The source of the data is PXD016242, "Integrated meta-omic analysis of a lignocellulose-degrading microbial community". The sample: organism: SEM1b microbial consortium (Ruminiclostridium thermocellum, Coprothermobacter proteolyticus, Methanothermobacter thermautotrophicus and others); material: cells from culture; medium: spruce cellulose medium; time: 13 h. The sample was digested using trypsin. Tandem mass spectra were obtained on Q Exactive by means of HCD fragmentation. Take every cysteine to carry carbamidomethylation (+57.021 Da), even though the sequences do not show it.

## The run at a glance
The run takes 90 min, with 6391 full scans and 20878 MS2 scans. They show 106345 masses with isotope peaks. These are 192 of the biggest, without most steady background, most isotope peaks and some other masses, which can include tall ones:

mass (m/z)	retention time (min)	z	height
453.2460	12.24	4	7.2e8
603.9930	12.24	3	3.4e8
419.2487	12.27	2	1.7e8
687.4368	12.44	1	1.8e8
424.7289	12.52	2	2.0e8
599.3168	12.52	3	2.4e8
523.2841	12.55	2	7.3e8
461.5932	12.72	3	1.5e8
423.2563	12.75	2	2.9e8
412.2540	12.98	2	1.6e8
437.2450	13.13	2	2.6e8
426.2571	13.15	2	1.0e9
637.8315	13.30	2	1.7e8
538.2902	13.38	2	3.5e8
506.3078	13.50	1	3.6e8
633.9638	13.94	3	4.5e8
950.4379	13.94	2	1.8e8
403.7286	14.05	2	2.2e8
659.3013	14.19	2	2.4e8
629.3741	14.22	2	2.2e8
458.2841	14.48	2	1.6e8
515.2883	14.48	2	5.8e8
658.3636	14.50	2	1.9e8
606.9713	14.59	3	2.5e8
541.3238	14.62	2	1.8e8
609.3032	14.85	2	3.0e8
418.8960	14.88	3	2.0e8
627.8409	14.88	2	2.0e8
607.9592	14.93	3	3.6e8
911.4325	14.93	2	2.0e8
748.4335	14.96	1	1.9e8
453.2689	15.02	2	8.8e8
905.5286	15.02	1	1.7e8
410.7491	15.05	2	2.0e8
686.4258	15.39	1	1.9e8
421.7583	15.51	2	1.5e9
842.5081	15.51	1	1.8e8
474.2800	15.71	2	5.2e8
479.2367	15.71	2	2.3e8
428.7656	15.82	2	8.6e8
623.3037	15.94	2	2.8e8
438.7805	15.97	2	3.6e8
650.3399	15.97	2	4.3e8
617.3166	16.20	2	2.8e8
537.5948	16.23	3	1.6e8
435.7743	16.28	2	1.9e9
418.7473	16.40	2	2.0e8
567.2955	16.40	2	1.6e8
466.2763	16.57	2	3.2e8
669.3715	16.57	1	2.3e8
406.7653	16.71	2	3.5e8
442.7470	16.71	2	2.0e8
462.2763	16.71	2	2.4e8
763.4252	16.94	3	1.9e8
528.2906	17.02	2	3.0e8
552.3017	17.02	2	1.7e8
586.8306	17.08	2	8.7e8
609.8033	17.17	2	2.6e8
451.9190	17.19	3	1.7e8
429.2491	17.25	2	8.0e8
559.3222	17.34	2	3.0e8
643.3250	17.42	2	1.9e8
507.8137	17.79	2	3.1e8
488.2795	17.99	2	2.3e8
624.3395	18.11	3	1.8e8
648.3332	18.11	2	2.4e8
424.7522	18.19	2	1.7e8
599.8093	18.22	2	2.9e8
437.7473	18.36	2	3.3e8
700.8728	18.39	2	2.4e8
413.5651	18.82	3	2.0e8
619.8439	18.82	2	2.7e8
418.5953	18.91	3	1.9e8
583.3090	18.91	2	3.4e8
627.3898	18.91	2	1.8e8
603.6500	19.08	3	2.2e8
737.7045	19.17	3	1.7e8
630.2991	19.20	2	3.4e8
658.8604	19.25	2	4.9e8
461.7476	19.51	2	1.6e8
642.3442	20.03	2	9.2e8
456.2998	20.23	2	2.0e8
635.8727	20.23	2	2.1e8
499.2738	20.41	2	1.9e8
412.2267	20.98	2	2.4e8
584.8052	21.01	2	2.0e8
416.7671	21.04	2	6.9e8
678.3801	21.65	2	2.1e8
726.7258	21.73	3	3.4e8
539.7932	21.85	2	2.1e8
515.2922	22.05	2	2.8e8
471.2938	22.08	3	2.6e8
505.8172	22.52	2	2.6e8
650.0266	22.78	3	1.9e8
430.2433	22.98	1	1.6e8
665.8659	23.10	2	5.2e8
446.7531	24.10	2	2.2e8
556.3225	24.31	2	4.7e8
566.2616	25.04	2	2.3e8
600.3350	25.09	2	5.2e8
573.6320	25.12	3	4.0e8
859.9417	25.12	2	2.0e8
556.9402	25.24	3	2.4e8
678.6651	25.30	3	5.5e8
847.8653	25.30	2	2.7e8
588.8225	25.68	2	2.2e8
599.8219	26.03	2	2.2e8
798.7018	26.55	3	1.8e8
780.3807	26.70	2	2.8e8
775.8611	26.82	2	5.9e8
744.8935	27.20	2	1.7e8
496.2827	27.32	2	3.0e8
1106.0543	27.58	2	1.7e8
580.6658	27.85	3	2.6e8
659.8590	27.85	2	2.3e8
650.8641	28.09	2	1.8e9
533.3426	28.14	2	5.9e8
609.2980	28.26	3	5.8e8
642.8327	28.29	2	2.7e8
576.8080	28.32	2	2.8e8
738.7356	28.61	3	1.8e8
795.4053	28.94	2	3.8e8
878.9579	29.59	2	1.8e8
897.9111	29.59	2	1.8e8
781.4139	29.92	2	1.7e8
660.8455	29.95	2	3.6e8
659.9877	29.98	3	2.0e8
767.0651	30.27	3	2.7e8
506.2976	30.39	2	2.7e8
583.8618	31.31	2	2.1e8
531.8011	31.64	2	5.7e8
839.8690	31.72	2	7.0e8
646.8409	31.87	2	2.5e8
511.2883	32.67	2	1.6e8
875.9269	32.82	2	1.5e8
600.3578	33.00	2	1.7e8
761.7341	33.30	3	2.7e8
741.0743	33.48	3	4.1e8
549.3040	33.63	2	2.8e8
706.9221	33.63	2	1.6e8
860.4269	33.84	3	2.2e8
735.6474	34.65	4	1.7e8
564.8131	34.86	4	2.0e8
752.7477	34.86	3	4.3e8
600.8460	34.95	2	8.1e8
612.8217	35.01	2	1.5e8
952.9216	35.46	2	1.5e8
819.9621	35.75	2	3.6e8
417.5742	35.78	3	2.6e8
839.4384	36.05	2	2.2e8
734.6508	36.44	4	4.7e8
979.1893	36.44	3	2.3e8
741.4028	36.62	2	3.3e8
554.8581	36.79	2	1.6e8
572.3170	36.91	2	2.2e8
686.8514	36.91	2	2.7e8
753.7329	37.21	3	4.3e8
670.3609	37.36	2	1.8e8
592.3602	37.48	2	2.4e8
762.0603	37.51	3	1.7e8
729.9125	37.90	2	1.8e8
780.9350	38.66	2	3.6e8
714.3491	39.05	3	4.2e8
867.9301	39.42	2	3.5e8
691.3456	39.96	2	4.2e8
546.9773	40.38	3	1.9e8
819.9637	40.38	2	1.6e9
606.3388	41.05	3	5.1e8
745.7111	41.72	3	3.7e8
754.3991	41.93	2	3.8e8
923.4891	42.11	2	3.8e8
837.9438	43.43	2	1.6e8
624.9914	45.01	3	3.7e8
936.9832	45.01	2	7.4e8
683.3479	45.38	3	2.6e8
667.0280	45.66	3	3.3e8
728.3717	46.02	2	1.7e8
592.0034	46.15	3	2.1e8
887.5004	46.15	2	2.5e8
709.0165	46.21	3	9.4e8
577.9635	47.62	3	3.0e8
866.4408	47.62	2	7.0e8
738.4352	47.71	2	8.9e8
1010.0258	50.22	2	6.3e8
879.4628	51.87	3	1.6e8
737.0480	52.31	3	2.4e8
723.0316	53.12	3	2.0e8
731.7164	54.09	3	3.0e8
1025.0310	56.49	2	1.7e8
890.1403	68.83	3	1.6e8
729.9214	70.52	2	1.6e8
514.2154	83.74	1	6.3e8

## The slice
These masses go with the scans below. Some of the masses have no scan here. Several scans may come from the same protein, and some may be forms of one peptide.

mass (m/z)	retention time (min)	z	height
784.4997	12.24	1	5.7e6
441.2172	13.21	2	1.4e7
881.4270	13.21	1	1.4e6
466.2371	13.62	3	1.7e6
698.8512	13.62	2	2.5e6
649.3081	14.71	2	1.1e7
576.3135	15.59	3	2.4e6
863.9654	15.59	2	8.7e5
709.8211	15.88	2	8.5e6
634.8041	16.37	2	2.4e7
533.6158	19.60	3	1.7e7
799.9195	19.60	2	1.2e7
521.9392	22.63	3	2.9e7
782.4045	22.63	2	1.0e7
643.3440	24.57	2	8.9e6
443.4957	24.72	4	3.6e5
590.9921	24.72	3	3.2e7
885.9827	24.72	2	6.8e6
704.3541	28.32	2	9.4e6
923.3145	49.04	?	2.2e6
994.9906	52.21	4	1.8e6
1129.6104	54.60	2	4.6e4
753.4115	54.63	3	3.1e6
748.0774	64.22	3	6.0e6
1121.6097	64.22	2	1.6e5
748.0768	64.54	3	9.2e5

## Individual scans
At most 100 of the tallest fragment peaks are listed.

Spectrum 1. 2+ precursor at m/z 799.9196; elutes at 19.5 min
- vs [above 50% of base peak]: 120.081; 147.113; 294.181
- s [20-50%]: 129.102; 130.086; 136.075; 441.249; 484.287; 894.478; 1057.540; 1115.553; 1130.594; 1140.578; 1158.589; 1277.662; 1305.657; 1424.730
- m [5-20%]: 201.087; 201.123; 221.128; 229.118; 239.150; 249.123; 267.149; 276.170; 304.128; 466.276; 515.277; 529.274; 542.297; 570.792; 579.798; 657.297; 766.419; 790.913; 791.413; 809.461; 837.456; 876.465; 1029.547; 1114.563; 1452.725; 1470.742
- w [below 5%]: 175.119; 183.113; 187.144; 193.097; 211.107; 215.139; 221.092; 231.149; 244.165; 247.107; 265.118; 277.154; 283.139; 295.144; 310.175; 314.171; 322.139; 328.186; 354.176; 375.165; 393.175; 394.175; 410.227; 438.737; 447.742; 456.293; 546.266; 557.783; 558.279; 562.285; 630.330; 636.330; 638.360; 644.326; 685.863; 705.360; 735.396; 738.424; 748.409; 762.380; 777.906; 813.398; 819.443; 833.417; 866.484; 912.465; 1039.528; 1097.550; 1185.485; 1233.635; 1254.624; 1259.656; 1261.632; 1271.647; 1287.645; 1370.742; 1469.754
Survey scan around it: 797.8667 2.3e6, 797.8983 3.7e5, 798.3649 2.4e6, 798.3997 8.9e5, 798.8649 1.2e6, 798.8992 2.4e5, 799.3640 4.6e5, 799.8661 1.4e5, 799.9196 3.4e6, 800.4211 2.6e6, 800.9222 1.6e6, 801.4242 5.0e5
Explained peaks: y1 +K 147.11 | y2 +F 294.18 | y3 +F 441.25 | y4 +T 542.30 | y5 +Y 705.36 | y6 +G 762.38 | y7 +A 833.42 | y10 +PGQ 1115.55 | y10^2 558.28 | y11 +R 1271.65 | y11^2 636.33 | y12^2 +V 685.86 | y13^2 +V 735.40 | b2 +EV 229.12 | b3 +V 328.19 | b4 +R 484.29 | b6 +PG 638.36 | b7 +Q 766.42 | b8 +A 837.46 | b9 +G 894.48 | b9^2 447.74 | b10 +Y 1057.54 | b10^2 529.27 | b11 +T 1158.59 | b11^2 579.80 | b12 +F 1305.66 | b13 +F 1452.73 | y1-18 129.10 | y1-17 130.09 | y2-18 276.17 | y2-17 277.15 | y11-17 1254.62 | b2-18 211.11 | b3-18 310.18 | b4-18 466.28 | b7-18 748.41 | b8-18 819.44 | b8-18^2 410.23 | b9-18 876.47 | b9-18^2 438.74 | b10-18 1039.53 | b11-18 1140.58 | b11-18^2 570.79 | b12-18 1287.65 | b12-18^2 644.33 | a2 201.12 | a4 456.29 | a7 738.42 | a8 809.46 | a9 866.48 | a10 1029.55 | a11 1130.59 | a12 1277.66 | a13 1424.73 | p-18^2 790.91 | p-17^2 791.41 | int(GY-28) 193.10 | int(GY) 221.09 | int(TF-28) 221.13 | int(YT-18) 247.11 | int(TF) 249.12 | int(YT) 265.12 | int(FF-28) 267.15 | int(PGQ) 283.14 | int(FF) 295.14 | int(GYT-18) 304.13 | int(GYT) 322.14 | int(PGQA) 354.18 | int(AGYT) 393.18 | imm. F 120.08 | imm. Y 136.08
Assignment: EVVRPGQAGYTFFK
Chance of being right: 99%
Protein: Chorismate synthase (aroC, A3DDD8, Acetivibrio thermocellus)

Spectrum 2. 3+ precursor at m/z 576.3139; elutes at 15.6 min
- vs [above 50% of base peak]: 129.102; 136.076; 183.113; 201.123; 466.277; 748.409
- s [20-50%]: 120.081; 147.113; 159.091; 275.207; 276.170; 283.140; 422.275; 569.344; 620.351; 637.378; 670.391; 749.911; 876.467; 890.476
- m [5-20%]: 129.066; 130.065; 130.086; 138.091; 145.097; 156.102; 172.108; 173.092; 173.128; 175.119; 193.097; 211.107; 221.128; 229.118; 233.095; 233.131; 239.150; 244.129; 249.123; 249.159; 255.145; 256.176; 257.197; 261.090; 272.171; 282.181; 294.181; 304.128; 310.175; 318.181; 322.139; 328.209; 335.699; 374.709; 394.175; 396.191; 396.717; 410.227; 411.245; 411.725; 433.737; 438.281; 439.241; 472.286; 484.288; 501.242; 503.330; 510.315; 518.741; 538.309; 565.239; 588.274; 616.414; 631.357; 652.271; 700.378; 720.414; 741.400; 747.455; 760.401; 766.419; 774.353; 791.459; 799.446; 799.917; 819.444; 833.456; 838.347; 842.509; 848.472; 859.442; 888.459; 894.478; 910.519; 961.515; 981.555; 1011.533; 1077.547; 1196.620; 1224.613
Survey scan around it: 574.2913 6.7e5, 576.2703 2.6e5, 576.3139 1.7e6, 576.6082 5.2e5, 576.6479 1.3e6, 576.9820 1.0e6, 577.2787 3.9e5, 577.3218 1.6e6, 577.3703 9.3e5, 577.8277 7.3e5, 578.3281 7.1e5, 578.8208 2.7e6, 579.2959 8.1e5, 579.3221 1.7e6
Against scan 1, the neutral mass is about 128.10 Da heavier. Shared peaks include that scan's b2, b4, b7, b9 and y1. Moved by the same mass: that scan's y2 to 422.28 (y3 here), y3 to 569.34 (y4 here), y4 to 670.39 (y5 here), y5 to 833.46 (y6 here), y6 to 890.48 (y7 here).
Explained peaks: y1 +K 147.11 | y2 +K 275.21 | y3 +F 422.28 | y4 +F 569.34 | y5 +T 670.39 | y5^2 335.70 | y6 +Y 833.46 | y7 +G 890.48 | y8 +A 961.52 | y12^2 700.38 | y13^2 +V 749.91 | y14^2 +V 799.45 | b2 +EV 229.12 | b4 +VR 484.29 | b7 +PGQ 766.42 | b9 +AG 894.48 | y1-18 129.10 | y1-17 130.09 | y2-18 257.20 | y13-17^2 741.40 | b2-18 211.11 | b3-18 310.18 | b4-18 466.28 | b6-18 620.35 | b7-18 748.41 | b7-18^2 374.71 | b8-18 819.44 | b8-18^2 410.23 | b9-18 876.47 | a2 201.12 | int(AG) 129.07 | int(TF-28) 221.13 | int(TF) 249.12 | int(VR) 256.18 | int(FK) 276.17 | int(PGQ) 283.14 | int(GYT-18) 304.13 | int(GYT) 322.14 | int(TFF) 396.19 | int(RPGQ) 439.24 | imm. F 120.08 | imm. Y 136.08
Assignment: EVVRPGQAGYTFFKK
Chance of being right: 99%
Protein: Chorismate synthase (aroC, A3DDD8, Acetivibrio thermocellus)

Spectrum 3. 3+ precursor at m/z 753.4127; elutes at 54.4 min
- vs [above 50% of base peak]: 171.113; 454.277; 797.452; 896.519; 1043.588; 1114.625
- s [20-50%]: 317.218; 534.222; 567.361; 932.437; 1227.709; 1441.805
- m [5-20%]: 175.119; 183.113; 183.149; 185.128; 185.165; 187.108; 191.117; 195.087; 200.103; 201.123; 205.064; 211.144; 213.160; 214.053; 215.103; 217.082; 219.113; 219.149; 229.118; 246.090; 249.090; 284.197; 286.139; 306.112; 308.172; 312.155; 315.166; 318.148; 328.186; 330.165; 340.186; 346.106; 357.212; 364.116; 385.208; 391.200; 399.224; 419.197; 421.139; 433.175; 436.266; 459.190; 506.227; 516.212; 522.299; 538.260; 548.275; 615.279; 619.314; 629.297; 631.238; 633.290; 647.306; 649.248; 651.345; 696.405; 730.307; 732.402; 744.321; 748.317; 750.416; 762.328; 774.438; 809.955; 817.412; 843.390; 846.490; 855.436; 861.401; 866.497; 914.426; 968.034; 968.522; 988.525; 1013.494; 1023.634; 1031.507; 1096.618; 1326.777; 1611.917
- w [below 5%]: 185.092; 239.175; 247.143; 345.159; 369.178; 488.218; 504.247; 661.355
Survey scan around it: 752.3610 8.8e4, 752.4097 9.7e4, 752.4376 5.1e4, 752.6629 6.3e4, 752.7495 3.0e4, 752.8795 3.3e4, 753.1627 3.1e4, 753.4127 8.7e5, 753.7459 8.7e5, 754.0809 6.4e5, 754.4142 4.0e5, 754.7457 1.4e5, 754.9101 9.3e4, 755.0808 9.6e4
Explained peaks: y3 +GIK 317.22 | y4 +H 454.28 | y5 +I 567.36 | y6 +E 696.41 | y7 +T 797.45 | y8 +V 896.52 | y9 +F 1043.59 | y9^2 522.30 | y10 +A 1114.63 | y11 +I 1227.71 | y12 +V 1326.78 | y13 +D 1441.81 | y15 +GI 1611.92 | b2 +AV 171.11 | b3 +L 284.20 | b4 +D 399.22 | b6 +TM[Oxidation] 647.31 | b8 +GI 817.41 | b9 +D 932.44 | b10 +V 1031.51 | y4-18 436.27 | y10-18 1096.62 | b6-18 629.30 | b9-18 914.43 | b10-18 1013.49 | a6 619.31 | int(VT-18) 183.11 | int(IA) 185.13 | int(VL-28) 185.17 | int(DV-28) 187.11 | int(AF-28) 191.12 | int(HG) 195.09 | int(VT) 201.12 | int(M[Oxidation]G) 205.06 | int(VL) 213.16 | int(DV) 215.10 | int(DT) 217.08 | int(AF) 219.11 | int(FV-28) 219.15 | int(LD) 229.12 | int(FV) 247.14 | int(TM[Oxidation]) 249.09 | int(GID) 286.14 | int(TM[Oxidation]G) 306.11 | int(IHG) 308.17 | int(LDT-18) 312.16 | int(M[Oxidation]GI) 318.15 | int(VLD) 328.19 | int(LDT) 330.17 | int(DTM[Oxidation]-18) 346.11 | int(DTM[Oxidation]) 364.12 | int(GIDV) 385.21 | int(TM[Oxidation]GI) 419.20 | int(DTM[Oxidation]G) 421.14 | int(M[Oxidation]GID) 433.18
Assignment: AVLDTM[Oxidation]GIDVIAFVTEIHGIK
Chance of being right: 90%
Protein: Chorismate synthase (aroC, A3DDD8, Acetivibrio thermocellus)

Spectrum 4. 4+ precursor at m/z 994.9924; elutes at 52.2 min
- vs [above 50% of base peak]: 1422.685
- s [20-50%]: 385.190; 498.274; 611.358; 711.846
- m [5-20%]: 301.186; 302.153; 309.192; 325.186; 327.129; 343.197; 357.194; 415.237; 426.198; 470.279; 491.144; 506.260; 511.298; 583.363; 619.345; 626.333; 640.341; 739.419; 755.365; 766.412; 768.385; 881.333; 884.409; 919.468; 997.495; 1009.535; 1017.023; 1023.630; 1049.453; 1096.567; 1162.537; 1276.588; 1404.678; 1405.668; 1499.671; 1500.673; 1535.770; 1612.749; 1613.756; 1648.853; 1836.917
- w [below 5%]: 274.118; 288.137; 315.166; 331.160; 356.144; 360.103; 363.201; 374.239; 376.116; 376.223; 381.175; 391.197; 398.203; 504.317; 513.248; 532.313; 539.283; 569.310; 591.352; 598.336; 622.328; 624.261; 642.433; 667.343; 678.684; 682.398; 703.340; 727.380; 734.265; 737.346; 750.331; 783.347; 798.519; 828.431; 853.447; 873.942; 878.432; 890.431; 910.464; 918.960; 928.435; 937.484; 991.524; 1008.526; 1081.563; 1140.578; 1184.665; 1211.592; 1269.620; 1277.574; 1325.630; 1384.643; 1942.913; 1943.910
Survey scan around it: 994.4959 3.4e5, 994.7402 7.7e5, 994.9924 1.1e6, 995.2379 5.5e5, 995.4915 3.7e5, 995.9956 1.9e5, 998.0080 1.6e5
Explained peaks: y3 +INK 374.24 | y4 +H 511.30 | y5 +E 640.34 | y6 +D 755.37 | y7 +E 884.41 | y8 +I 997.50 | y9 +V 1096.57 | y10 +D 1211.59 | y11 +N 1325.63 | y12 +P 1422.69 | y12^2 711.85 | y13 +I 1535.77 | y13^2 768.39 | y14 +I 1648.85 | y16 +GM 1836.92 | y16^2 918.96 | y18^2 +PV 1017.02 | b3 +DKV 343.20 | b4 +Y 506.26 | b5 +I 619.35 | b6 +F 766.41 | b7 +S 853.45 | b8 +G 910.46 | b9 +V 1009.54 | b10 +M 1140.58 | b11 +E 1269.62 | b12 +D 1384.64 | b13 +D 1499.67 | b14 +I 1612.75 | b18 1942.91 | y5-18 622.33 | y12-18 1404.68 | y12-17 1405.67 | y12-17^2 703.34 | b3-18 325.19 | b9-18 991.52 | a5 591.35 | int(GVM) 288.14 | int(GMI) 302.15 | int(PND) 327.13 | int(TTGA) 331.16 | int(EDD) 360.10 | int(MED) 376.12 | int(VYI) 376.22 | int(PVGM) 385.19 | int(FSGV) 391.20 | int(GMII) 415.24 | int(PNDV) 426.20 | int(MEDD) 491.14 | int(PVGMI) 498.27 | int(KVYI) 504.32 | int(PNDVI) 539.28 | int(PVGMII) 611.36 | y16^2 13C 919.47 | b13 13C 1500.67 | b14 13C 1613.76 | b18 13C 1943.91
Assignment: DKVYIFSGVMEDDITTGAPVGMIIPNDVIEDEHINK selected as M+2
Chance of being right: 99%
Protein: Chorismate synthase (aroC, A3DDD8, Acetivibrio thermocellus)

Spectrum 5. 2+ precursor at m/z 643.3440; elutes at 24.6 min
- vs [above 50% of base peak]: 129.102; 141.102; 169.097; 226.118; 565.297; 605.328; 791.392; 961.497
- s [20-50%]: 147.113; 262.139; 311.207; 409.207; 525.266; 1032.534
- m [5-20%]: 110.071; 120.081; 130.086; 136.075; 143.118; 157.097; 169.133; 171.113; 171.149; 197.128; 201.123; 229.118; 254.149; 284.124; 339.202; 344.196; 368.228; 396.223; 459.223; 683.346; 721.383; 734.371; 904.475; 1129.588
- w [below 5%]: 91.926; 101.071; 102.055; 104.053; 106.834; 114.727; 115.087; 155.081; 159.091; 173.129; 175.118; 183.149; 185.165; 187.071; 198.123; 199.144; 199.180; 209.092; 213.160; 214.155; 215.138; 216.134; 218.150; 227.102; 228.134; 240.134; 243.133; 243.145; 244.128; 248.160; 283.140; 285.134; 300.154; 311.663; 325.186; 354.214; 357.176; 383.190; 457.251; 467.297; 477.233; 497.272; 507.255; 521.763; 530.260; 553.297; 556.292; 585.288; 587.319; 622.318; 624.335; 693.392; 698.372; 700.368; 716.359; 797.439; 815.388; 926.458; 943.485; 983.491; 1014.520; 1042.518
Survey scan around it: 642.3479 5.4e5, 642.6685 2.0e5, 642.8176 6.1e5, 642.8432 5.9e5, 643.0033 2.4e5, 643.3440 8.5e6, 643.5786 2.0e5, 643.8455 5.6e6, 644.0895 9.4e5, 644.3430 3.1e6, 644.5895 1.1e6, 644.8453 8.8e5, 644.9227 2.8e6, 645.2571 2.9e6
Explained peaks: y1 +K 147.11 | y2 +D 262.14 | y3 +F 409.21 | y5 +PV 605.33 | y6 +E 734.37 | y7 +G 791.39 | y8 +L 904.48 | y9 +G 961.50 | y10 +A 1032.53 | y11 +P 1129.59 | y11^2 565.30 | b2 +GV 157.10 | b3 +P 254.15 | b4 +A 325.19 | y1-17 130.09 | y2-18 244.13 | y5-18 587.32 | y6-18 716.36 | y9-18 943.49 | y10-18 1014.52 | y11-18^2 556.29 | a2 129.10 | int(PA-28) 141.10 | int(GL-28) 143.12 | int(PA) 169.10 | int(VP-28) 169.13 | int(GL) 171.11 | int(GE) 187.07 | int(VP) 197.13 | int(EP-18) 209.09 | int(PAG) 226.12 | int(EP) 227.10 | int(GLG) 228.13 | int(GEP) 284.12 | int(LGE) 300.15 | int(PAGL) 339.20 | int(PVF) 344.20 | int(GLGE) 357.18 | int(GEPV) 383.19 | int(PAGLG) 396.22 | int(PVFD) 459.22 | int(PAGLGE) 525.27 | imm. E 102.06 | imm. F 120.08
Assignment: GVPAGLGEPVFDK
Chance of being right: 99%
Protein: Chorismate synthase (aroC, A3DDD8, Acetivibrio thermocellus)

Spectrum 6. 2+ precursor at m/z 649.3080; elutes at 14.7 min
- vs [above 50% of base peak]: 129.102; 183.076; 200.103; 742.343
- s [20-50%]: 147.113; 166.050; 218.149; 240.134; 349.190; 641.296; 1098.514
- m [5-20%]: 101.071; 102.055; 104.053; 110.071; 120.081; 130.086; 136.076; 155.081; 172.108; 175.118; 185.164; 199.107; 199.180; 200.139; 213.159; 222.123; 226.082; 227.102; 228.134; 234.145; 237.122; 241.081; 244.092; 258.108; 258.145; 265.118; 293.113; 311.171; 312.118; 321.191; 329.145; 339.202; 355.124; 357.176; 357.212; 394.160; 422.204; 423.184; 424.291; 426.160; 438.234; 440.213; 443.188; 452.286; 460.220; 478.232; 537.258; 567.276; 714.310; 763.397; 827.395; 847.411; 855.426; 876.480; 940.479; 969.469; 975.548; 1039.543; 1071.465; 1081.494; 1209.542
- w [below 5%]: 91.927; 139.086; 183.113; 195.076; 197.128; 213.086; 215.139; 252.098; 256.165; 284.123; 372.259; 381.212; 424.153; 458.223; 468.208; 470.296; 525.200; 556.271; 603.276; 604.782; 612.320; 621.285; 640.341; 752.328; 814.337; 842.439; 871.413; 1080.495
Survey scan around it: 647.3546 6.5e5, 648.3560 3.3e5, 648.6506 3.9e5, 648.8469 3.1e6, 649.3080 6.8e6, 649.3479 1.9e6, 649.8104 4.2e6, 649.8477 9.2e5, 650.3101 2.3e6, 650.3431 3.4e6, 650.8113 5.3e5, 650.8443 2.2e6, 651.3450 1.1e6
Explained peaks: y1 +K 147.11 | y2 +A 218.15 | y3 +M 349.19 | y4 +E 478.23 | y5 +Y 641.30 | y6 +T 742.34 | y7 +I 855.43 | y8 +N 969.47 | y9 +E 1098.51 | b2 +AQ 200.10 | b3 +E 329.15 | b4 +N 443.19 | b5 +I 556.27 | y1-18 129.10 | y1-17 130.09 | y2-18 200.14 | y4-18 460.22 | y9-18 1080.50 | y9-17 1081.49 | y10-17 1209.54 | y10-18^2 604.78 | b2-17 183.08 | b3-17 312.12 | b4-17 426.16 | a2 172.11 | int(IT-18) 197.13 | int(IT) 215.14 | int(EN-18) 226.08 | int(NI) 228.13 | int(TY-28) 237.12 | int(EN) 244.09 | int(QE) 258.11 | int(TY) 265.12 | int(YE) 293.11 | int(ENI) 357.18 | int(TYE) 394.16 | int(YEM) 424.15 | int(ENIT) 458.22 | int(TYEM) 525.20 | imm. Q 101.07 | imm. E 102.06 | imm. M 104.05 | imm. Y 136.08
Assignment: AQENITYEMAK
Chance of being right: 99%
Protein: Chorismate synthase (aroC, A3DDD8, Acetivibrio thermocellus)
Probably mixed in: EKVILM[Oxidation]EGFSK, 2+, precursor 648.85. Ions: y2 234.15 | b2 258.15 | b3 357.21 | y3 381.21 | y4 438.23 | b4 470.30 | y5 567.28 | y6 714.31 | y7 827.40 | y8 940.48 | y9 1039.54

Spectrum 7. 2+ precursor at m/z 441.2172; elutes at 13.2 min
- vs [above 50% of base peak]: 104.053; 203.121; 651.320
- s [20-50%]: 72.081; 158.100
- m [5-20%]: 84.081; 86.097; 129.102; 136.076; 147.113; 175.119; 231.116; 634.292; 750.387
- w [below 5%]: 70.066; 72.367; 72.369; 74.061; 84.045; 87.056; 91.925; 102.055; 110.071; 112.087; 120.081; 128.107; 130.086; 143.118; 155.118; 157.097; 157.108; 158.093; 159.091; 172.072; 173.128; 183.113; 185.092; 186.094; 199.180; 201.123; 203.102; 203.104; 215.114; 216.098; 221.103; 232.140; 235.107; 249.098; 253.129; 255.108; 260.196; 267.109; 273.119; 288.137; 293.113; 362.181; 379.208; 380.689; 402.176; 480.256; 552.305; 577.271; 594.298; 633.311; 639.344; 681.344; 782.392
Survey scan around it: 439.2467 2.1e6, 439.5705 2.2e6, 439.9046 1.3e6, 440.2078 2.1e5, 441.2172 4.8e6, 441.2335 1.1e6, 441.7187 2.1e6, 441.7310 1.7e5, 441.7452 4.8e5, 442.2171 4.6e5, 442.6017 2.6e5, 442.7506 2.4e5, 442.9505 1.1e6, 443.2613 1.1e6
Explained peaks: y1 +R 175.12 | y2 +G 232.14 | y3 +F 379.21 | y4 +T 480.26 | y5 +N 594.30 | y6 +G 651.32 | y7 +V 750.39 | b2 +MV 231.12 | b3 +G 288.14 | b4 +N 402.18 | y1-18 157.11 | y1-17 158.09 | y2-17 215.11 | y3-17 362.18 | y5-17 577.27 | y6-18 633.31 | y6-17 634.29 | a2 203.12 | int(VG-28) 129.10 | int(VG) 157.10 | int(GN) 172.07 | int(NT) 216.10 | int(GNT-18) 255.11 | int(GNT) 273.12 | imm. V 72.08 | imm. T 74.06 | imm. N 87.06 | imm. M 104.05 | imm. R-17 112.09 | imm. F 120.08
Assignment: MVGNTFGR
Chance of being right: 99%
Protein: Chorismate synthase (aroC, A3DDD8, Acetivibrio thermocellus)

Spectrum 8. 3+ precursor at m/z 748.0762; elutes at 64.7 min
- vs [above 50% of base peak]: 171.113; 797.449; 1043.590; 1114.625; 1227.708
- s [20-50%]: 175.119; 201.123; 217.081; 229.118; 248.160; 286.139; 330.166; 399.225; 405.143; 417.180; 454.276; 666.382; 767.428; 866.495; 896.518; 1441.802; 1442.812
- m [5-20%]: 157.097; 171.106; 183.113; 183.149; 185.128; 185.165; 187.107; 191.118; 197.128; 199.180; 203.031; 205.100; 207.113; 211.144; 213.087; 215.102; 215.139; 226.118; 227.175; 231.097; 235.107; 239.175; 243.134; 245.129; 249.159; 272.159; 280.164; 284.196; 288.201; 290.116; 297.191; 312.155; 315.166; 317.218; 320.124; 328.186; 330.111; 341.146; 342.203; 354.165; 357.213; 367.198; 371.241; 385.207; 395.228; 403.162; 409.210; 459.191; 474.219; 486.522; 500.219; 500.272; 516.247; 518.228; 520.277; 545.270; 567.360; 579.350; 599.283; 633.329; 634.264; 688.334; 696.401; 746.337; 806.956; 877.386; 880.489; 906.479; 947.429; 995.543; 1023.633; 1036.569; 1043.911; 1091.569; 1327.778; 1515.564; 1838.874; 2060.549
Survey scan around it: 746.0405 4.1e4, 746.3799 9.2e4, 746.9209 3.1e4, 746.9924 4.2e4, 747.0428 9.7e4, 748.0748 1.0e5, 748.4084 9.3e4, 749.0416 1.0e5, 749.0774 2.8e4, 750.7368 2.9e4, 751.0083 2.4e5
Against scan 3, this peptide measures about 16.01 Da lighter. Shared peaks include scan 3's y5, y6, y7, y8, y9, y10, y11 and y13.
Explained peaks: y3 +GIK 317.22 | y4 +H 454.28 | y5 +I 567.36 | y6 +E 696.40 | y7 +T 797.45 | y8 +V 896.52 | y9 +F 1043.59 | y10 +A 1114.63 | y11 +I 1227.71 | y13 +DV 1441.80 | y19^2 1036.57 | b2 +AV 171.11 | b3 +L 284.20 | b4 +D 399.23 | b5 +T 500.27 | b7 +MG 688.33 | int(GID) 286.14 | int(TMG) 290.12 | int(LDT-18) 312.16 | int(VLD) 328.19 | int(LDT) 330.17 | int(GIDV) 385.21 | int(DTMG) 405.14 | int(MGID) 417.18 | y13 13C 1442.81
Assignment: AVLDTMGIDVIAFVTEIHGIK
Chance of being right: 99%
Protein: Chorismate synthase (aroC, A3DDD8, Acetivibrio thermocellus)

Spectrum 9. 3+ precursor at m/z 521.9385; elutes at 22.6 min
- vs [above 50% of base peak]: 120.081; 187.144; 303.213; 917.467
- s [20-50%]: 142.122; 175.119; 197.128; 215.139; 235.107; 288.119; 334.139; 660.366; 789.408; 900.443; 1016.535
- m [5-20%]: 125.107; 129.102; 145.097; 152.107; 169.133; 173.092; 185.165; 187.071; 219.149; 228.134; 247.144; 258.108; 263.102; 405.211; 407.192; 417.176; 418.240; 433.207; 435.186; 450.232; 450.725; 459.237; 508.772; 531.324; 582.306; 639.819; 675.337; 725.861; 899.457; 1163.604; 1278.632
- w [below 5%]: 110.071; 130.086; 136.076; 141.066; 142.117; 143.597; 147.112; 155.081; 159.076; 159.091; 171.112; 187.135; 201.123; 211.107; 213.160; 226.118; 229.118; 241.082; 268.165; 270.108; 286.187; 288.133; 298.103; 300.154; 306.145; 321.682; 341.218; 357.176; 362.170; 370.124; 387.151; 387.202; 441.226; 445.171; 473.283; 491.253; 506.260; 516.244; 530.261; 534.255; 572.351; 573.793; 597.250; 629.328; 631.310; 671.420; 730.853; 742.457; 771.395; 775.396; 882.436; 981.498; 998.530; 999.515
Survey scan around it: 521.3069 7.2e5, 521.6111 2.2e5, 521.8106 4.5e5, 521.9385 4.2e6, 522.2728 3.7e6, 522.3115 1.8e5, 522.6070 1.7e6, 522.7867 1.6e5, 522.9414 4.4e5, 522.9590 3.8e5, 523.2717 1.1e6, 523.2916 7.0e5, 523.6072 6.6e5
Explained peaks: y1 +R 175.12 | y2 +K 303.21 | y3 +D 418.24 | y4 +L 531.32 | y5 +E 660.37 | y6 +E 789.41 | y7 +Q 917.47 | y7^2 459.24 | y8 +V 1016.54 | y8^2 508.77 | y9 +F 1163.60 | y9^2 582.31 | y10 +D 1278.63 | y10^2 639.82 | y11^2 +A 675.34 | y12^2 +T 725.86 | b2 +LT 215.14 | b7 775.40 | y2-17 286.19 | y2-17^2 143.60 | y5-18^2 321.68 | y6-18 771.40 | y7-18 899.46 | y7-17 900.44 | y7-18^2 450.23 | y7-17^2 450.73 | y8-18 998.53 | y8-17 999.52 | y9-17^2 573.79 | y10-17^2 631.31 | b2-18 197.13 | b3-18 268.17 | b5-18 530.26 | b6-18 629.33 | a2 187.14 | int(TA-28) 145.10 | int(TA-18) 155.08 | int(AD-28) 159.08 | int(TA) 173.09 | int(AD) 187.07 | int(LD-28) 201.12 | int(FV-28) 219.15 | int(VQ) 228.13 | int(LD) 229.12 | int(DF-28) 235.11 | int(FV) 247.14 | int(QE) 258.11 | int(DF) 263.10 | int(TAD-18) 270.11 | int(TAD) 288.12 | int(ADF) 334.14 | int(VQE) 357.18 | int(DFV) 362.17 | int(QEE) 387.15 | int(ADFV) 433.21 | int(TADF) 435.19 | imm. F 120.08
Assignment: LTADFVQEELDKR
Chance of being right: 99%
Protein: Chorismate synthase (aroC, A3DDD8, Acetivibrio thermocellus)

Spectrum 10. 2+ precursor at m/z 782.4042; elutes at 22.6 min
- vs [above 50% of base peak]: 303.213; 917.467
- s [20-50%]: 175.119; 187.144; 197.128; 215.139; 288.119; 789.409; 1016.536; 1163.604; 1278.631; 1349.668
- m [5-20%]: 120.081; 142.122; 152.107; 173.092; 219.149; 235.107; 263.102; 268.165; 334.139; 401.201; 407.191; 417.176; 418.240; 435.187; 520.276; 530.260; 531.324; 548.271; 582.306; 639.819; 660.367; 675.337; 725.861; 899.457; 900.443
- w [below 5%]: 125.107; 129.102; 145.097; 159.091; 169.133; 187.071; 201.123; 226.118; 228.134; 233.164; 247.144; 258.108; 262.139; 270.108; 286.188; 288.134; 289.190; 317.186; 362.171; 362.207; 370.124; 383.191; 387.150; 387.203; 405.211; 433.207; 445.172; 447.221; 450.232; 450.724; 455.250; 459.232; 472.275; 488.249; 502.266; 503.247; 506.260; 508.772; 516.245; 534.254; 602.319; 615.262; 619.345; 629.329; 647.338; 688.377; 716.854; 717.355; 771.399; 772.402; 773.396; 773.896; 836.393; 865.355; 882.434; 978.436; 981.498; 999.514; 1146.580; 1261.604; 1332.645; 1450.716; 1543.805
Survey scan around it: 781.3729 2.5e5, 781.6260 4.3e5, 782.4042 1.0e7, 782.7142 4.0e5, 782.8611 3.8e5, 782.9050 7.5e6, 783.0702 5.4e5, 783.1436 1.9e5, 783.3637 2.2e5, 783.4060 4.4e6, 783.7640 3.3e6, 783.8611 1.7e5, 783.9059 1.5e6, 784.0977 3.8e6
Same neutral mass as scan 9, in a different charge state and at about the same time. Recurring here: that scan's y8, y8^2, y9, y9^2, y10, y10^2, y11^2 and y12^2.
Explained peaks: y1 +R 175.12 | y2 +K 303.21 | y3 +D 418.24 | y4 +L 531.32 | y5 +E 660.37 | y6 +E 789.41 | y7 +Q 917.47 | y7^2 459.23 | y8 +V 1016.54 | y8^2 508.77 | y9 +F 1163.60 | y9^2 582.31 | y10 +D 1278.63 | y10^2 639.82 | y11 +A 1349.67 | y11^2 675.34 | y12 +T 1450.72 | y12^2 725.86 | b2 +LT 215.14 | b4 +AD 401.20 | b5 +F 548.27 | b6 +V 647.34 | b11 1261.60 | y2-17 286.19 | y6-18 771.40 | y7-18 899.46 | y7-17 900.44 | y7-18^2 450.23 | y7-17^2 450.72 | y8-17 999.51 | y11-17 1332.65 | y12-18^2 716.85 | y12-17^2 717.36 | b2-18 197.13 | b3-18 268.17 | b4-18 383.19 | b5-18 530.26 | b6-18 629.33 | a2 187.14 | a5 520.28 | a6 619.35 | p-18^2 773.40 | p-17^2 773.90 | int(TA-28) 145.10 | int(TA) 173.09 | int(AD) 187.07 | int(FV-28) 219.15 | int(VQ) 228.13 | int(DF-28) 235.11 | int(FV) 247.14 | int(QE) 258.11 | int(DF) 263.10 | int(TAD-18) 270.11 | int(TAD) 288.12 | int(ADF) 334.14 | int(DFV) 362.17 | int(QEE) 387.15 | int(ADFV) 433.21 | int(TADF) 435.19 | imm. F 120.08
Assignment: LTADFVQEELDKR
Chance of being right: 99%
Protein: Chorismate synthase (aroC, A3DDD8, Acetivibrio thermocellus)

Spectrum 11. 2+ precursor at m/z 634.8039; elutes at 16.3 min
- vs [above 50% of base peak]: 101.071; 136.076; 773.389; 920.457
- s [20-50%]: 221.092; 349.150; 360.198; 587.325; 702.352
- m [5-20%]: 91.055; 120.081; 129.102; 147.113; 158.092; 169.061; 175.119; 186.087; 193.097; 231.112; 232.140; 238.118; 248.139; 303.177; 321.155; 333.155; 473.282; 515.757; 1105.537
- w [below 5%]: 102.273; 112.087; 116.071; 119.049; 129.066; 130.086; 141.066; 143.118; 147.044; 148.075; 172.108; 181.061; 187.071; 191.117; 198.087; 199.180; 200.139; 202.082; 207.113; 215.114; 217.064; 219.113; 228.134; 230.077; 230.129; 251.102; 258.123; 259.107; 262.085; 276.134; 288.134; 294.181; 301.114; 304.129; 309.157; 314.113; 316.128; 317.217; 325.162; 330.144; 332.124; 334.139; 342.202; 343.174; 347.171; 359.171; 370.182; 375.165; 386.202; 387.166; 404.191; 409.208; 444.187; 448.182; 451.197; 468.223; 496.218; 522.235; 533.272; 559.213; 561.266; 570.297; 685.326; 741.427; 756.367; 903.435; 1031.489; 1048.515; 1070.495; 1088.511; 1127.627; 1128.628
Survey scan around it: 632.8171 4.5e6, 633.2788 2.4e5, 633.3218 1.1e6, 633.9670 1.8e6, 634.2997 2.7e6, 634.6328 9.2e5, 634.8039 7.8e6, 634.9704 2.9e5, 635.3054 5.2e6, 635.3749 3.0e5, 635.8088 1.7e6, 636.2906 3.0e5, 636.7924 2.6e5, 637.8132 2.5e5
Explained peaks: y1 +R 175.12 | y2 +G 232.14 | y3 +A 303.18 | y4 +G 360.20 | y5 +I 473.28 | y6 +N 587.33 | y7 +D 702.35 | y8 +A 773.39 | y9 +F 920.46 | y10 +Q 1048.52 | y11 +G 1105.54 | b2 +YG 221.09 | b3 +Q 349.15 | b4 +F 496.22 | y1-17 158.09 | y2-17 215.11 | y4-17 343.17 | y6-17 570.30 | y7-17 685.33 | y8-17 756.37 | y9-17 903.44 | y10-17 1031.49 | y10-18^2 515.76 | y11-17 1088.51 | b3-17 332.12 | a2 193.10 | a3 321.16 | a4 468.22 | int(GA) 129.07 | int(GQ) 186.09 | int(AD) 187.07 | int(FA-28) 191.12 | int(NI-28) 200.14 | int(DN-28) 202.08 | int(FA) 219.11 | int(NI) 228.13 | int(DN) 230.08 | int(QF-28) 248.14 | int(QF) 276.13 | int(ADN) 301.11 | int(GQF) 333.16 | int(FAD) 334.14 | int(QFA) 347.17 | int(GQFA) 404.19 | int(FADN) 448.18 | imm. Q 101.07 | imm. R-17 112.09 | imm. F 120.08 | imm. Y 136.08
Assignment: YGQFADNIGAGR
Chance of being right: 99%
Protein: Chorismate synthase (aroC, A3DDD8, Acetivibrio thermocellus)

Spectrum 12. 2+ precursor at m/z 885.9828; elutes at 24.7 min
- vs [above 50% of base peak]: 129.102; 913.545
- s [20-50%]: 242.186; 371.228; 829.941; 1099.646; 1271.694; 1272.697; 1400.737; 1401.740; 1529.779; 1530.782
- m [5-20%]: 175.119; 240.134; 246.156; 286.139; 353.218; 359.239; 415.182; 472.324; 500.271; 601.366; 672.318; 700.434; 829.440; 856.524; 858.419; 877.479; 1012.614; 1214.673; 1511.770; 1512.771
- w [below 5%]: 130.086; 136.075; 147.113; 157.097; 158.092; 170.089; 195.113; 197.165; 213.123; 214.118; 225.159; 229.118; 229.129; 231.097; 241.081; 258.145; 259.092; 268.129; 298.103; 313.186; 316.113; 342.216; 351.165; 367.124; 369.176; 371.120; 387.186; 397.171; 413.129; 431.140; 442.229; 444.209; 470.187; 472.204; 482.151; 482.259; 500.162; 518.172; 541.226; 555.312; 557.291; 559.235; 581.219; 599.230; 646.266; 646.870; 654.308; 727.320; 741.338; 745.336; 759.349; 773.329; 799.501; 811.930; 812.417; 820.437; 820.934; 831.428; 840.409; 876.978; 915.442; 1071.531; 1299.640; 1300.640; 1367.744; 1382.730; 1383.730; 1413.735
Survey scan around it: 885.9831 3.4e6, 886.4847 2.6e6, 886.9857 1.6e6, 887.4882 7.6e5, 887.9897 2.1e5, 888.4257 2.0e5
Explained peaks: y1 +R 175.12 | y2 +A 246.16 | y3 +I 359.24 | y4 +I 472.32 | y5 +E 601.37 | y6 +V 700.43 | y7 +V 799.50 | y8 +G 856.52 | y9 +G 913.55 | y10 +V 1012.61 | y11 +S 1099.65 | y12 +D 1214.67 | y13 +G 1271.69 | y14 +E 1400.74 | y15 +E 1529.78 | y16^2 +K 829.44 | b2 +IK 242.19 | b3 +E 371.23 | b4 +E 500.27 | b5 +G 557.29 | b6 +D 672.32 | b7 +S 759.35 | b8 +V 858.42 | b9 +G 915.44 | b11 +GV 1071.53 | b13 +VE 1299.64 | y1-17 158.09 | y2-17 229.13 | y3-17 342.22 | y14-18 1382.73 | y15-18 1511.77 | y16-18^2 820.44 | y16-17^2 820.93 | b2-17 225.16 | b3-18 353.22 | b4-18 482.26 | b6-18 654.31 | b7-18 741.34 | b8-18 840.41 | p-18^2 876.98 | int(VG-28) 129.10 | int(VG) 157.10 | int(VGG) 214.12 | int(VE) 229.12 | int(EE-28) 231.10 | int(KE-18) 240.13 | int(EE-18) 241.08 | int(KE) 258.15 | int(EE) 259.09 | int(EEG-18) 298.10 | int(VGGV) 313.19 | int(EEG) 316.11 | int(KEE-18) 369.18 | int(KEE) 387.19 | int(EEGD) 431.14 | int(KEEG) 444.21 | y16^2 13C 829.94 | p-18^2 13C 877.48 | y13 13C 1272.70 | b13 13C 1300.64 | y14-18 13C 1383.73 | y14 13C 1401.74 | y15-18 13C 1512.77 | y15 13C 1530.78
Assignment: IKEEGDSVGGVVEIIAR
Chance of being right: 99%
Protein: Chorismate synthase (aroC, A3DDD8, Acetivibrio thermocellus)

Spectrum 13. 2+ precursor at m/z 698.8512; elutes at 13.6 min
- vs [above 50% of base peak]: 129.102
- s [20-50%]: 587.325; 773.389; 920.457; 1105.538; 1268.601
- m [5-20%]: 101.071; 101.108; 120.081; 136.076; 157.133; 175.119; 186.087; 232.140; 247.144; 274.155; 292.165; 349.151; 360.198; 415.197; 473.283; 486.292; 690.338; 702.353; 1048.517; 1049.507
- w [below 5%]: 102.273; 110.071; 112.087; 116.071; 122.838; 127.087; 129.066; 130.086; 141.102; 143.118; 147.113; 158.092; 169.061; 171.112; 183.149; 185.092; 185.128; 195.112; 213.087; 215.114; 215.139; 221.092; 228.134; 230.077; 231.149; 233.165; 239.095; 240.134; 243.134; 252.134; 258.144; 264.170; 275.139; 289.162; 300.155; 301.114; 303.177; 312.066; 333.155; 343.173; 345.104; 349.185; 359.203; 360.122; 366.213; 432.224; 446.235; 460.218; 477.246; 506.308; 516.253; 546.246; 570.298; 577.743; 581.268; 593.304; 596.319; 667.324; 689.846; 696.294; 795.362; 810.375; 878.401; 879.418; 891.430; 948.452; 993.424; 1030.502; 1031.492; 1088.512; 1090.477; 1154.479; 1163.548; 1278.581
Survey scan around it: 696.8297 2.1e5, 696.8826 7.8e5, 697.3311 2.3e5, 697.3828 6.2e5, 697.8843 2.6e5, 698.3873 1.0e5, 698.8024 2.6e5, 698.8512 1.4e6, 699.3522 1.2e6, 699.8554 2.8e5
Against scan 11, the neutral mass is about 128.09 Da heavier. Shared peaks include that scan's y4, y5, y6, y7, y8, y9, y10 and y11. Shifted by that mass: that scan's b2 to 349.19 (b3 here), b3 to 477.25 (b4 here).
Explained peaks: y1 +R 175.12 | y2 +G 232.14 | y3 +A 303.18 | y4 +G 360.20 | y5 +I 473.28 | y6 +N 587.33 | y7 +D 702.35 | y8 +A 773.39 | y9 +F 920.46 | y10 +Q 1048.52 | y11 +G 1105.54 | y12 +Y 1268.60 | b2 +KY 292.17 | b3 +G 349.19 | b4 +Q 477.25 | b7 +FAD 810.38 | y1-17 158.09 | y2-17 215.11 | y4-17 343.17 | y6-17 570.30 | y10-18 1030.50 | y10-17 1031.49 | y10-17^2 516.25 | y11-17 1088.51 | b2-18 274.16 | b2-17 275.14 | b4-17 460.22 | a1 101.11 | a2 264.17 | p-18^2 689.85 | p-17^2 690.34 | int(GA) 129.07 | int(IG-28) 143.12 | int(IG) 171.11 | int(GQ) 186.09 | int(YG) 221.09 | int(NI) 228.13 | int(DN) 230.08 | int(ADN) 301.11 | int(GQF) 333.16 | int(YGQ) 349.15 | imm. Q 101.07 | imm. R-17 112.09 | imm. F 120.08 | imm. Y 136.08
Assignment: KYGQFADNIGAGR
Chance of being right: 99%
Protein: Chorismate synthase (aroC, A3DDD8, Acetivibrio thermocellus)

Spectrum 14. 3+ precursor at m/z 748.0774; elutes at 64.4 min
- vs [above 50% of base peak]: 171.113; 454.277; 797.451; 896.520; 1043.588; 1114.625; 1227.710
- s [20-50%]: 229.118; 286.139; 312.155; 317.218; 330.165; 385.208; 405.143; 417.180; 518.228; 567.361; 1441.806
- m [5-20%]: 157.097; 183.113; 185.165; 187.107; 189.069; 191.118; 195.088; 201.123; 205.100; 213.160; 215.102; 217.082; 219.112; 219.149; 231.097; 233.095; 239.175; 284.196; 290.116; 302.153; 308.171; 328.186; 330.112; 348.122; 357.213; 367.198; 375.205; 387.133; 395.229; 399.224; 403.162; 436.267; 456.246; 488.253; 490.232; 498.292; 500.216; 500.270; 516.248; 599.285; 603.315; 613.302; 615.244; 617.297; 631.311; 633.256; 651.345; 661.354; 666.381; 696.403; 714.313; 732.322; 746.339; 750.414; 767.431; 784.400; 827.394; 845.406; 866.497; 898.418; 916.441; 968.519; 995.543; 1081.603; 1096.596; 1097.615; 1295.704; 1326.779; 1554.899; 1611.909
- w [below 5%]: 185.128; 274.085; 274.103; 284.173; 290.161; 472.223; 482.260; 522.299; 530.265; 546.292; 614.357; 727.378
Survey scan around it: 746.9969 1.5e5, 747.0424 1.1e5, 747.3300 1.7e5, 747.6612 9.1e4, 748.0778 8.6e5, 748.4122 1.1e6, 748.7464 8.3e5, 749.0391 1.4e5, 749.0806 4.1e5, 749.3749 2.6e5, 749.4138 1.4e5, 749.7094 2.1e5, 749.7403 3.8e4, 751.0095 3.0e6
Same precursor as scan 8 and at about the same time. Shared peaks include that scan's y5, y6, y7, y8, y9, y10, y11 and y13.
Explained peaks: y3 +GIK 317.22 | y4 +H 454.28 | y5 +I 567.36 | y6 +E 696.40 | y7 +T 797.45 | y8 +V 896.52 | y9 +F 1043.59 | y9^2 522.30 | y10 +A 1114.63 | y11 +I 1227.71 | y11^2 614.36 | y12 +V 1326.78 | y13 +D 1441.81 | y14 +I 1554.90 | y15 +G 1611.91 | b2 +AV 171.11 | b3 +L 284.20 | b4 +D 399.22 | b5 +T 500.27 | b6 +M 631.31 | b9 +GID 916.44 | y4-18 436.27 | b5-18 482.26 | b6-18 613.30 | a6 603.32 | int(VT-18) 183.11 | int(IA) 185.13 | int(VL-28) 185.17 | int(DV-28) 187.11 | int(MG) 189.07 | int(AF-28) 191.12 | int(HG) 195.09 | int(VT) 201.12 | int(TM-28) 205.10 | int(VL) 213.16 | int(DV) 215.10 | int(DT) 217.08 | int(AF) 219.11 | int(LD) 229.12 | int(TE) 231.10 | int(TM) 233.10 | int(GID) 286.14 | int(TMG) 290.12 | int(MGI) 302.15 | int(IHG) 308.17 | int(LDT-18) 312.16 | int(VLD) 328.19 | int(DTM-18) 330.11 | int(LDT) 330.17 | int(DTM) 348.12 | int(GIDV) 385.21 | int(DTMG) 405.14 | int(MGID) 417.18
Assignment: AVLDTMGIDVIAFVTEIHGIK
Chance of being right: 99%
Protein: Chorismate synthase (aroC, A3DDD8, Acetivibrio thermocellus)

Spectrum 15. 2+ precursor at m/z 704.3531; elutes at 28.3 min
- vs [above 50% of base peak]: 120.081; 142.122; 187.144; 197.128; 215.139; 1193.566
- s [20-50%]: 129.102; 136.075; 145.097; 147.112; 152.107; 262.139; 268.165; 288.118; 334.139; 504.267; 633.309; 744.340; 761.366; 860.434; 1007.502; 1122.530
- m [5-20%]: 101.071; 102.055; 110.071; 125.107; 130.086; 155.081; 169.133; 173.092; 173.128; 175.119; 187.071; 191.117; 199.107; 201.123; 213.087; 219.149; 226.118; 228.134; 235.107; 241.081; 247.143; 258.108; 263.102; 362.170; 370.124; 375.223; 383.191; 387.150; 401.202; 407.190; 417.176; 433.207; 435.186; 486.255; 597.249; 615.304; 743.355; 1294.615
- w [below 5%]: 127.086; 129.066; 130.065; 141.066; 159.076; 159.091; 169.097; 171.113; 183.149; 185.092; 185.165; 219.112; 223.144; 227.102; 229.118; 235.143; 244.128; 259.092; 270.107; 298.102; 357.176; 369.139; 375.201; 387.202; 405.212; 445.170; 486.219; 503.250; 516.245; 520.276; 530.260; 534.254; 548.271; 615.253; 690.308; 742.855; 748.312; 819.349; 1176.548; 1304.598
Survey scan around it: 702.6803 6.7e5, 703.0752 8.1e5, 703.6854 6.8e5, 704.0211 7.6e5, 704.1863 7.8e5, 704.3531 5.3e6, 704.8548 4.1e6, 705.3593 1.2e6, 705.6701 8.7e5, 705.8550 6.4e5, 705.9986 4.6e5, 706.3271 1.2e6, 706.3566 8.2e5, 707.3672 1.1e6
Relative to scan 9, this peptide measures about 156.10 Da lighter. Shared peaks include scan 9's b2. Shifted by that mass: that scan's y2 to 147.11 (y1 here), y3 to 262.14 (y2 here), y4 to 375.22 (y3 here), y5 to 504.27 (y4 here), y6 to 633.31 (y5 here).
Explained peaks: y1 +K 147.11 | y2 +D 262.14 | y3 +L 375.22 | y4 +E 504.27 | y5 +E 633.31 | y6 +Q 761.37 | y7 +V 860.43 | y8 +F 1007.50 | y9 +D 1122.53 | y10 +A 1193.57 | y11 +T 1294.62 | b2 +LT 215.14 | b4 +AD 401.20 | b5 +F 548.27 | y1-18 129.10 | y1-17 130.09 | y2-18 244.13 | y4-18 486.26 | y6-18 743.36 | y6-17 744.34 | y10-17 1176.55 | b2-18 197.13 | b3-18 268.17 | b4-18 383.19 | b5-18 530.26 | a2 187.14 | a5 520.28 | int(TA-28) 145.10 | int(TA-18) 155.08 | int(AD-28) 159.08 | int(TA) 173.09 | int(AD) 187.07 | int(LD-28) 201.12 | int(FV-28) 219.15 | int(VQ) 228.13 | int(LD) 229.12 | int(DF-28) 235.11 | int(EE-18) 241.08 | int(FV) 247.14 | int(QE) 258.11 | int(EE) 259.09 | int(DF) 263.10 | int(TAD-18) 270.11 | int(TAD) 288.12 | int(ADF) 334.14 | int(VQE) 357.18 | int(DFV) 362.17 | int(QEE-18) 369.14 | int(FVQ) 375.20 | int(QEE) 387.15 | int(ADFV) 433.21 | int(TADF) 435.19 | int(VQEE) 486.22 | imm. Q 101.07 | imm. E 102.06 | imm. F 120.08
Assignment: LTADFVQEELDK
Chance of being right: 99%
Protein: Chorismate synthase (aroC, A3DDD8, Acetivibrio thermocellus)

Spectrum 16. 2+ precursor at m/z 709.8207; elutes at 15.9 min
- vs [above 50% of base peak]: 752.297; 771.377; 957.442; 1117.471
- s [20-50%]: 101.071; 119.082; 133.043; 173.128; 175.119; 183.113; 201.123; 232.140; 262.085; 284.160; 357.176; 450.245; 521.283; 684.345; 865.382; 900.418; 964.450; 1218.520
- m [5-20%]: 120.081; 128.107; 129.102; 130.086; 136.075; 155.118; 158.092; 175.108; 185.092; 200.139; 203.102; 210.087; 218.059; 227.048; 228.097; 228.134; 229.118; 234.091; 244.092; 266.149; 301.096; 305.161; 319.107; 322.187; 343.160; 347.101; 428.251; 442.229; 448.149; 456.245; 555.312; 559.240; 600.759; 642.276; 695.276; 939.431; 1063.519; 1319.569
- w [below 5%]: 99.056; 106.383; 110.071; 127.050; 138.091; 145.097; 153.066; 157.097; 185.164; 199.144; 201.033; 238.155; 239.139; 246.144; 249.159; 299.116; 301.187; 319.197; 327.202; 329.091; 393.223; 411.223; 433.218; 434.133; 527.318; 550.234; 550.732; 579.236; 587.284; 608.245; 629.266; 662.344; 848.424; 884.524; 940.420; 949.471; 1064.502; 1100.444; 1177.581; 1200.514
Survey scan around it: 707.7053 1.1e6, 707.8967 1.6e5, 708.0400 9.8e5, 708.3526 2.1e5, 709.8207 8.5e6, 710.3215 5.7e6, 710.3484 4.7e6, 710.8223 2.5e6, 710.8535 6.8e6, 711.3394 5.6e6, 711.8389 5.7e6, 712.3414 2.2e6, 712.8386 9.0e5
Explained peaks: y1 +R 175.12 | y2 +F 322.19 | y3 +A 393.22 | y4 +G 450.25 | y5 +A 521.28 | y6 +Y 684.35 | y7 +S 771.38 | y8 +E 900.42 | y9 +G 957.44 | y10 +C 1117.47 | y10^2 559.24 | y11 +T 1218.52 | y12 +T 1319.57 | b2 +VT 201.12 | y1-17 158.09 | y2-17 305.16 | y4-17 433.22 | y9-18 939.43 | y9-17 940.42 | y10-17 1100.44 | y10-18^2 550.23 | y10-17^2 550.73 | y11-18 1200.51 | y11-18^2 600.76 | b2-18 183.11 | b3-18 284.16 | a2 173.13 | int(TT-28) 175.11 | int(TT-18) 185.09 | int(TT) 203.10 | int(CG) 218.06 | int(TC-28) 234.09 | int(TC) 262.09 | int(TCG-18) 301.10 | int(TCG) 319.11 | int(CGE-18) 329.09 | int(CGE) 347.10 | int(CGES) 434.13 | int(TCGE) 448.15 | imm. F 120.08 | imm. C(cam) 133.04 | imm. Y 136.08
Assignment: VTTCGESYAGAFR
Chance of being right: 99%
Protein: Chorismate synthase (aroC, A3DDD8, Acetivibrio thermocellus)

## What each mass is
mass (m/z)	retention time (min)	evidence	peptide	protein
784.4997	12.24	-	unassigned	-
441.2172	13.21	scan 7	MVGNTFGR	aroC
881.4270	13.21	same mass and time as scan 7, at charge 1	MVGNTFGR	aroC
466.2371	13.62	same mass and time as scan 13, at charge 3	KYGQFADNIGAGR	aroC
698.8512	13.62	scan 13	KYGQFADNIGAGR	aroC
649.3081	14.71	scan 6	AQENITYEMAK	aroC
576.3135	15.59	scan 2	EVVRPGQAGYTFFKK	aroC
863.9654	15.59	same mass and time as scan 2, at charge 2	EVVRPGQAGYTFFKK	aroC
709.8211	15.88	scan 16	VTTCGESYAGAFR	aroC
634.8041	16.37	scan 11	YGQFADNIGAGR	aroC
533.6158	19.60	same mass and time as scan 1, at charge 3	EVVRPGQAGYTFFK	aroC
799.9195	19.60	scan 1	EVVRPGQAGYTFFK	aroC
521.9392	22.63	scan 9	LTADFVQEELDKR	aroC
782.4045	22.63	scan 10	LTADFVQEELDKR	aroC
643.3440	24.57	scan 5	GVPAGLGEPVFDK	aroC
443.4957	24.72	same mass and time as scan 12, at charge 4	IKEEGDSVGGVVEIIAR	aroC
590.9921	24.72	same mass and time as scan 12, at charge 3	IKEEGDSVGGVVEIIAR	aroC
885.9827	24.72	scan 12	IKEEGDSVGGVVEIIAR	aroC
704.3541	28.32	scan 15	LTADFVQEELDK	aroC
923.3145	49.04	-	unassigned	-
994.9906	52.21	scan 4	DKVYIFSGVMEDDITTGAPVGMIIPNDVIEDEHINK selected as M+2	aroC
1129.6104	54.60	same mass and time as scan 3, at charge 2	AVLDTM[Oxidation]GIDVIAFVTEIHGIK	aroC
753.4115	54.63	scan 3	AVLDTM[Oxidation]GIDVIAFVTEIHGIK	aroC
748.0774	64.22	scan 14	AVLDTMGIDVIAFVTEIHGIK	aroC
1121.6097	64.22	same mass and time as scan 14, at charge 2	AVLDTMGIDVIAFVTEIHGIK	aroC
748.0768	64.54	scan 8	AVLDTMGIDVIAFVTEIHGIK	aroC

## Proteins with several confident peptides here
- Scans 1, 2, 3, 4, 5, 6, 7, 8, 9, 10, 11, 12, 13, 14, 15 and 16: 13 peptides of Chorismate synthase (aroC, A3DDD8, Acetivibrio thermocellus). These scans cover residues 1-8, 12-24, 50-62, 77-112, 118-144, 162-193 and 219-248 of its 394 residues.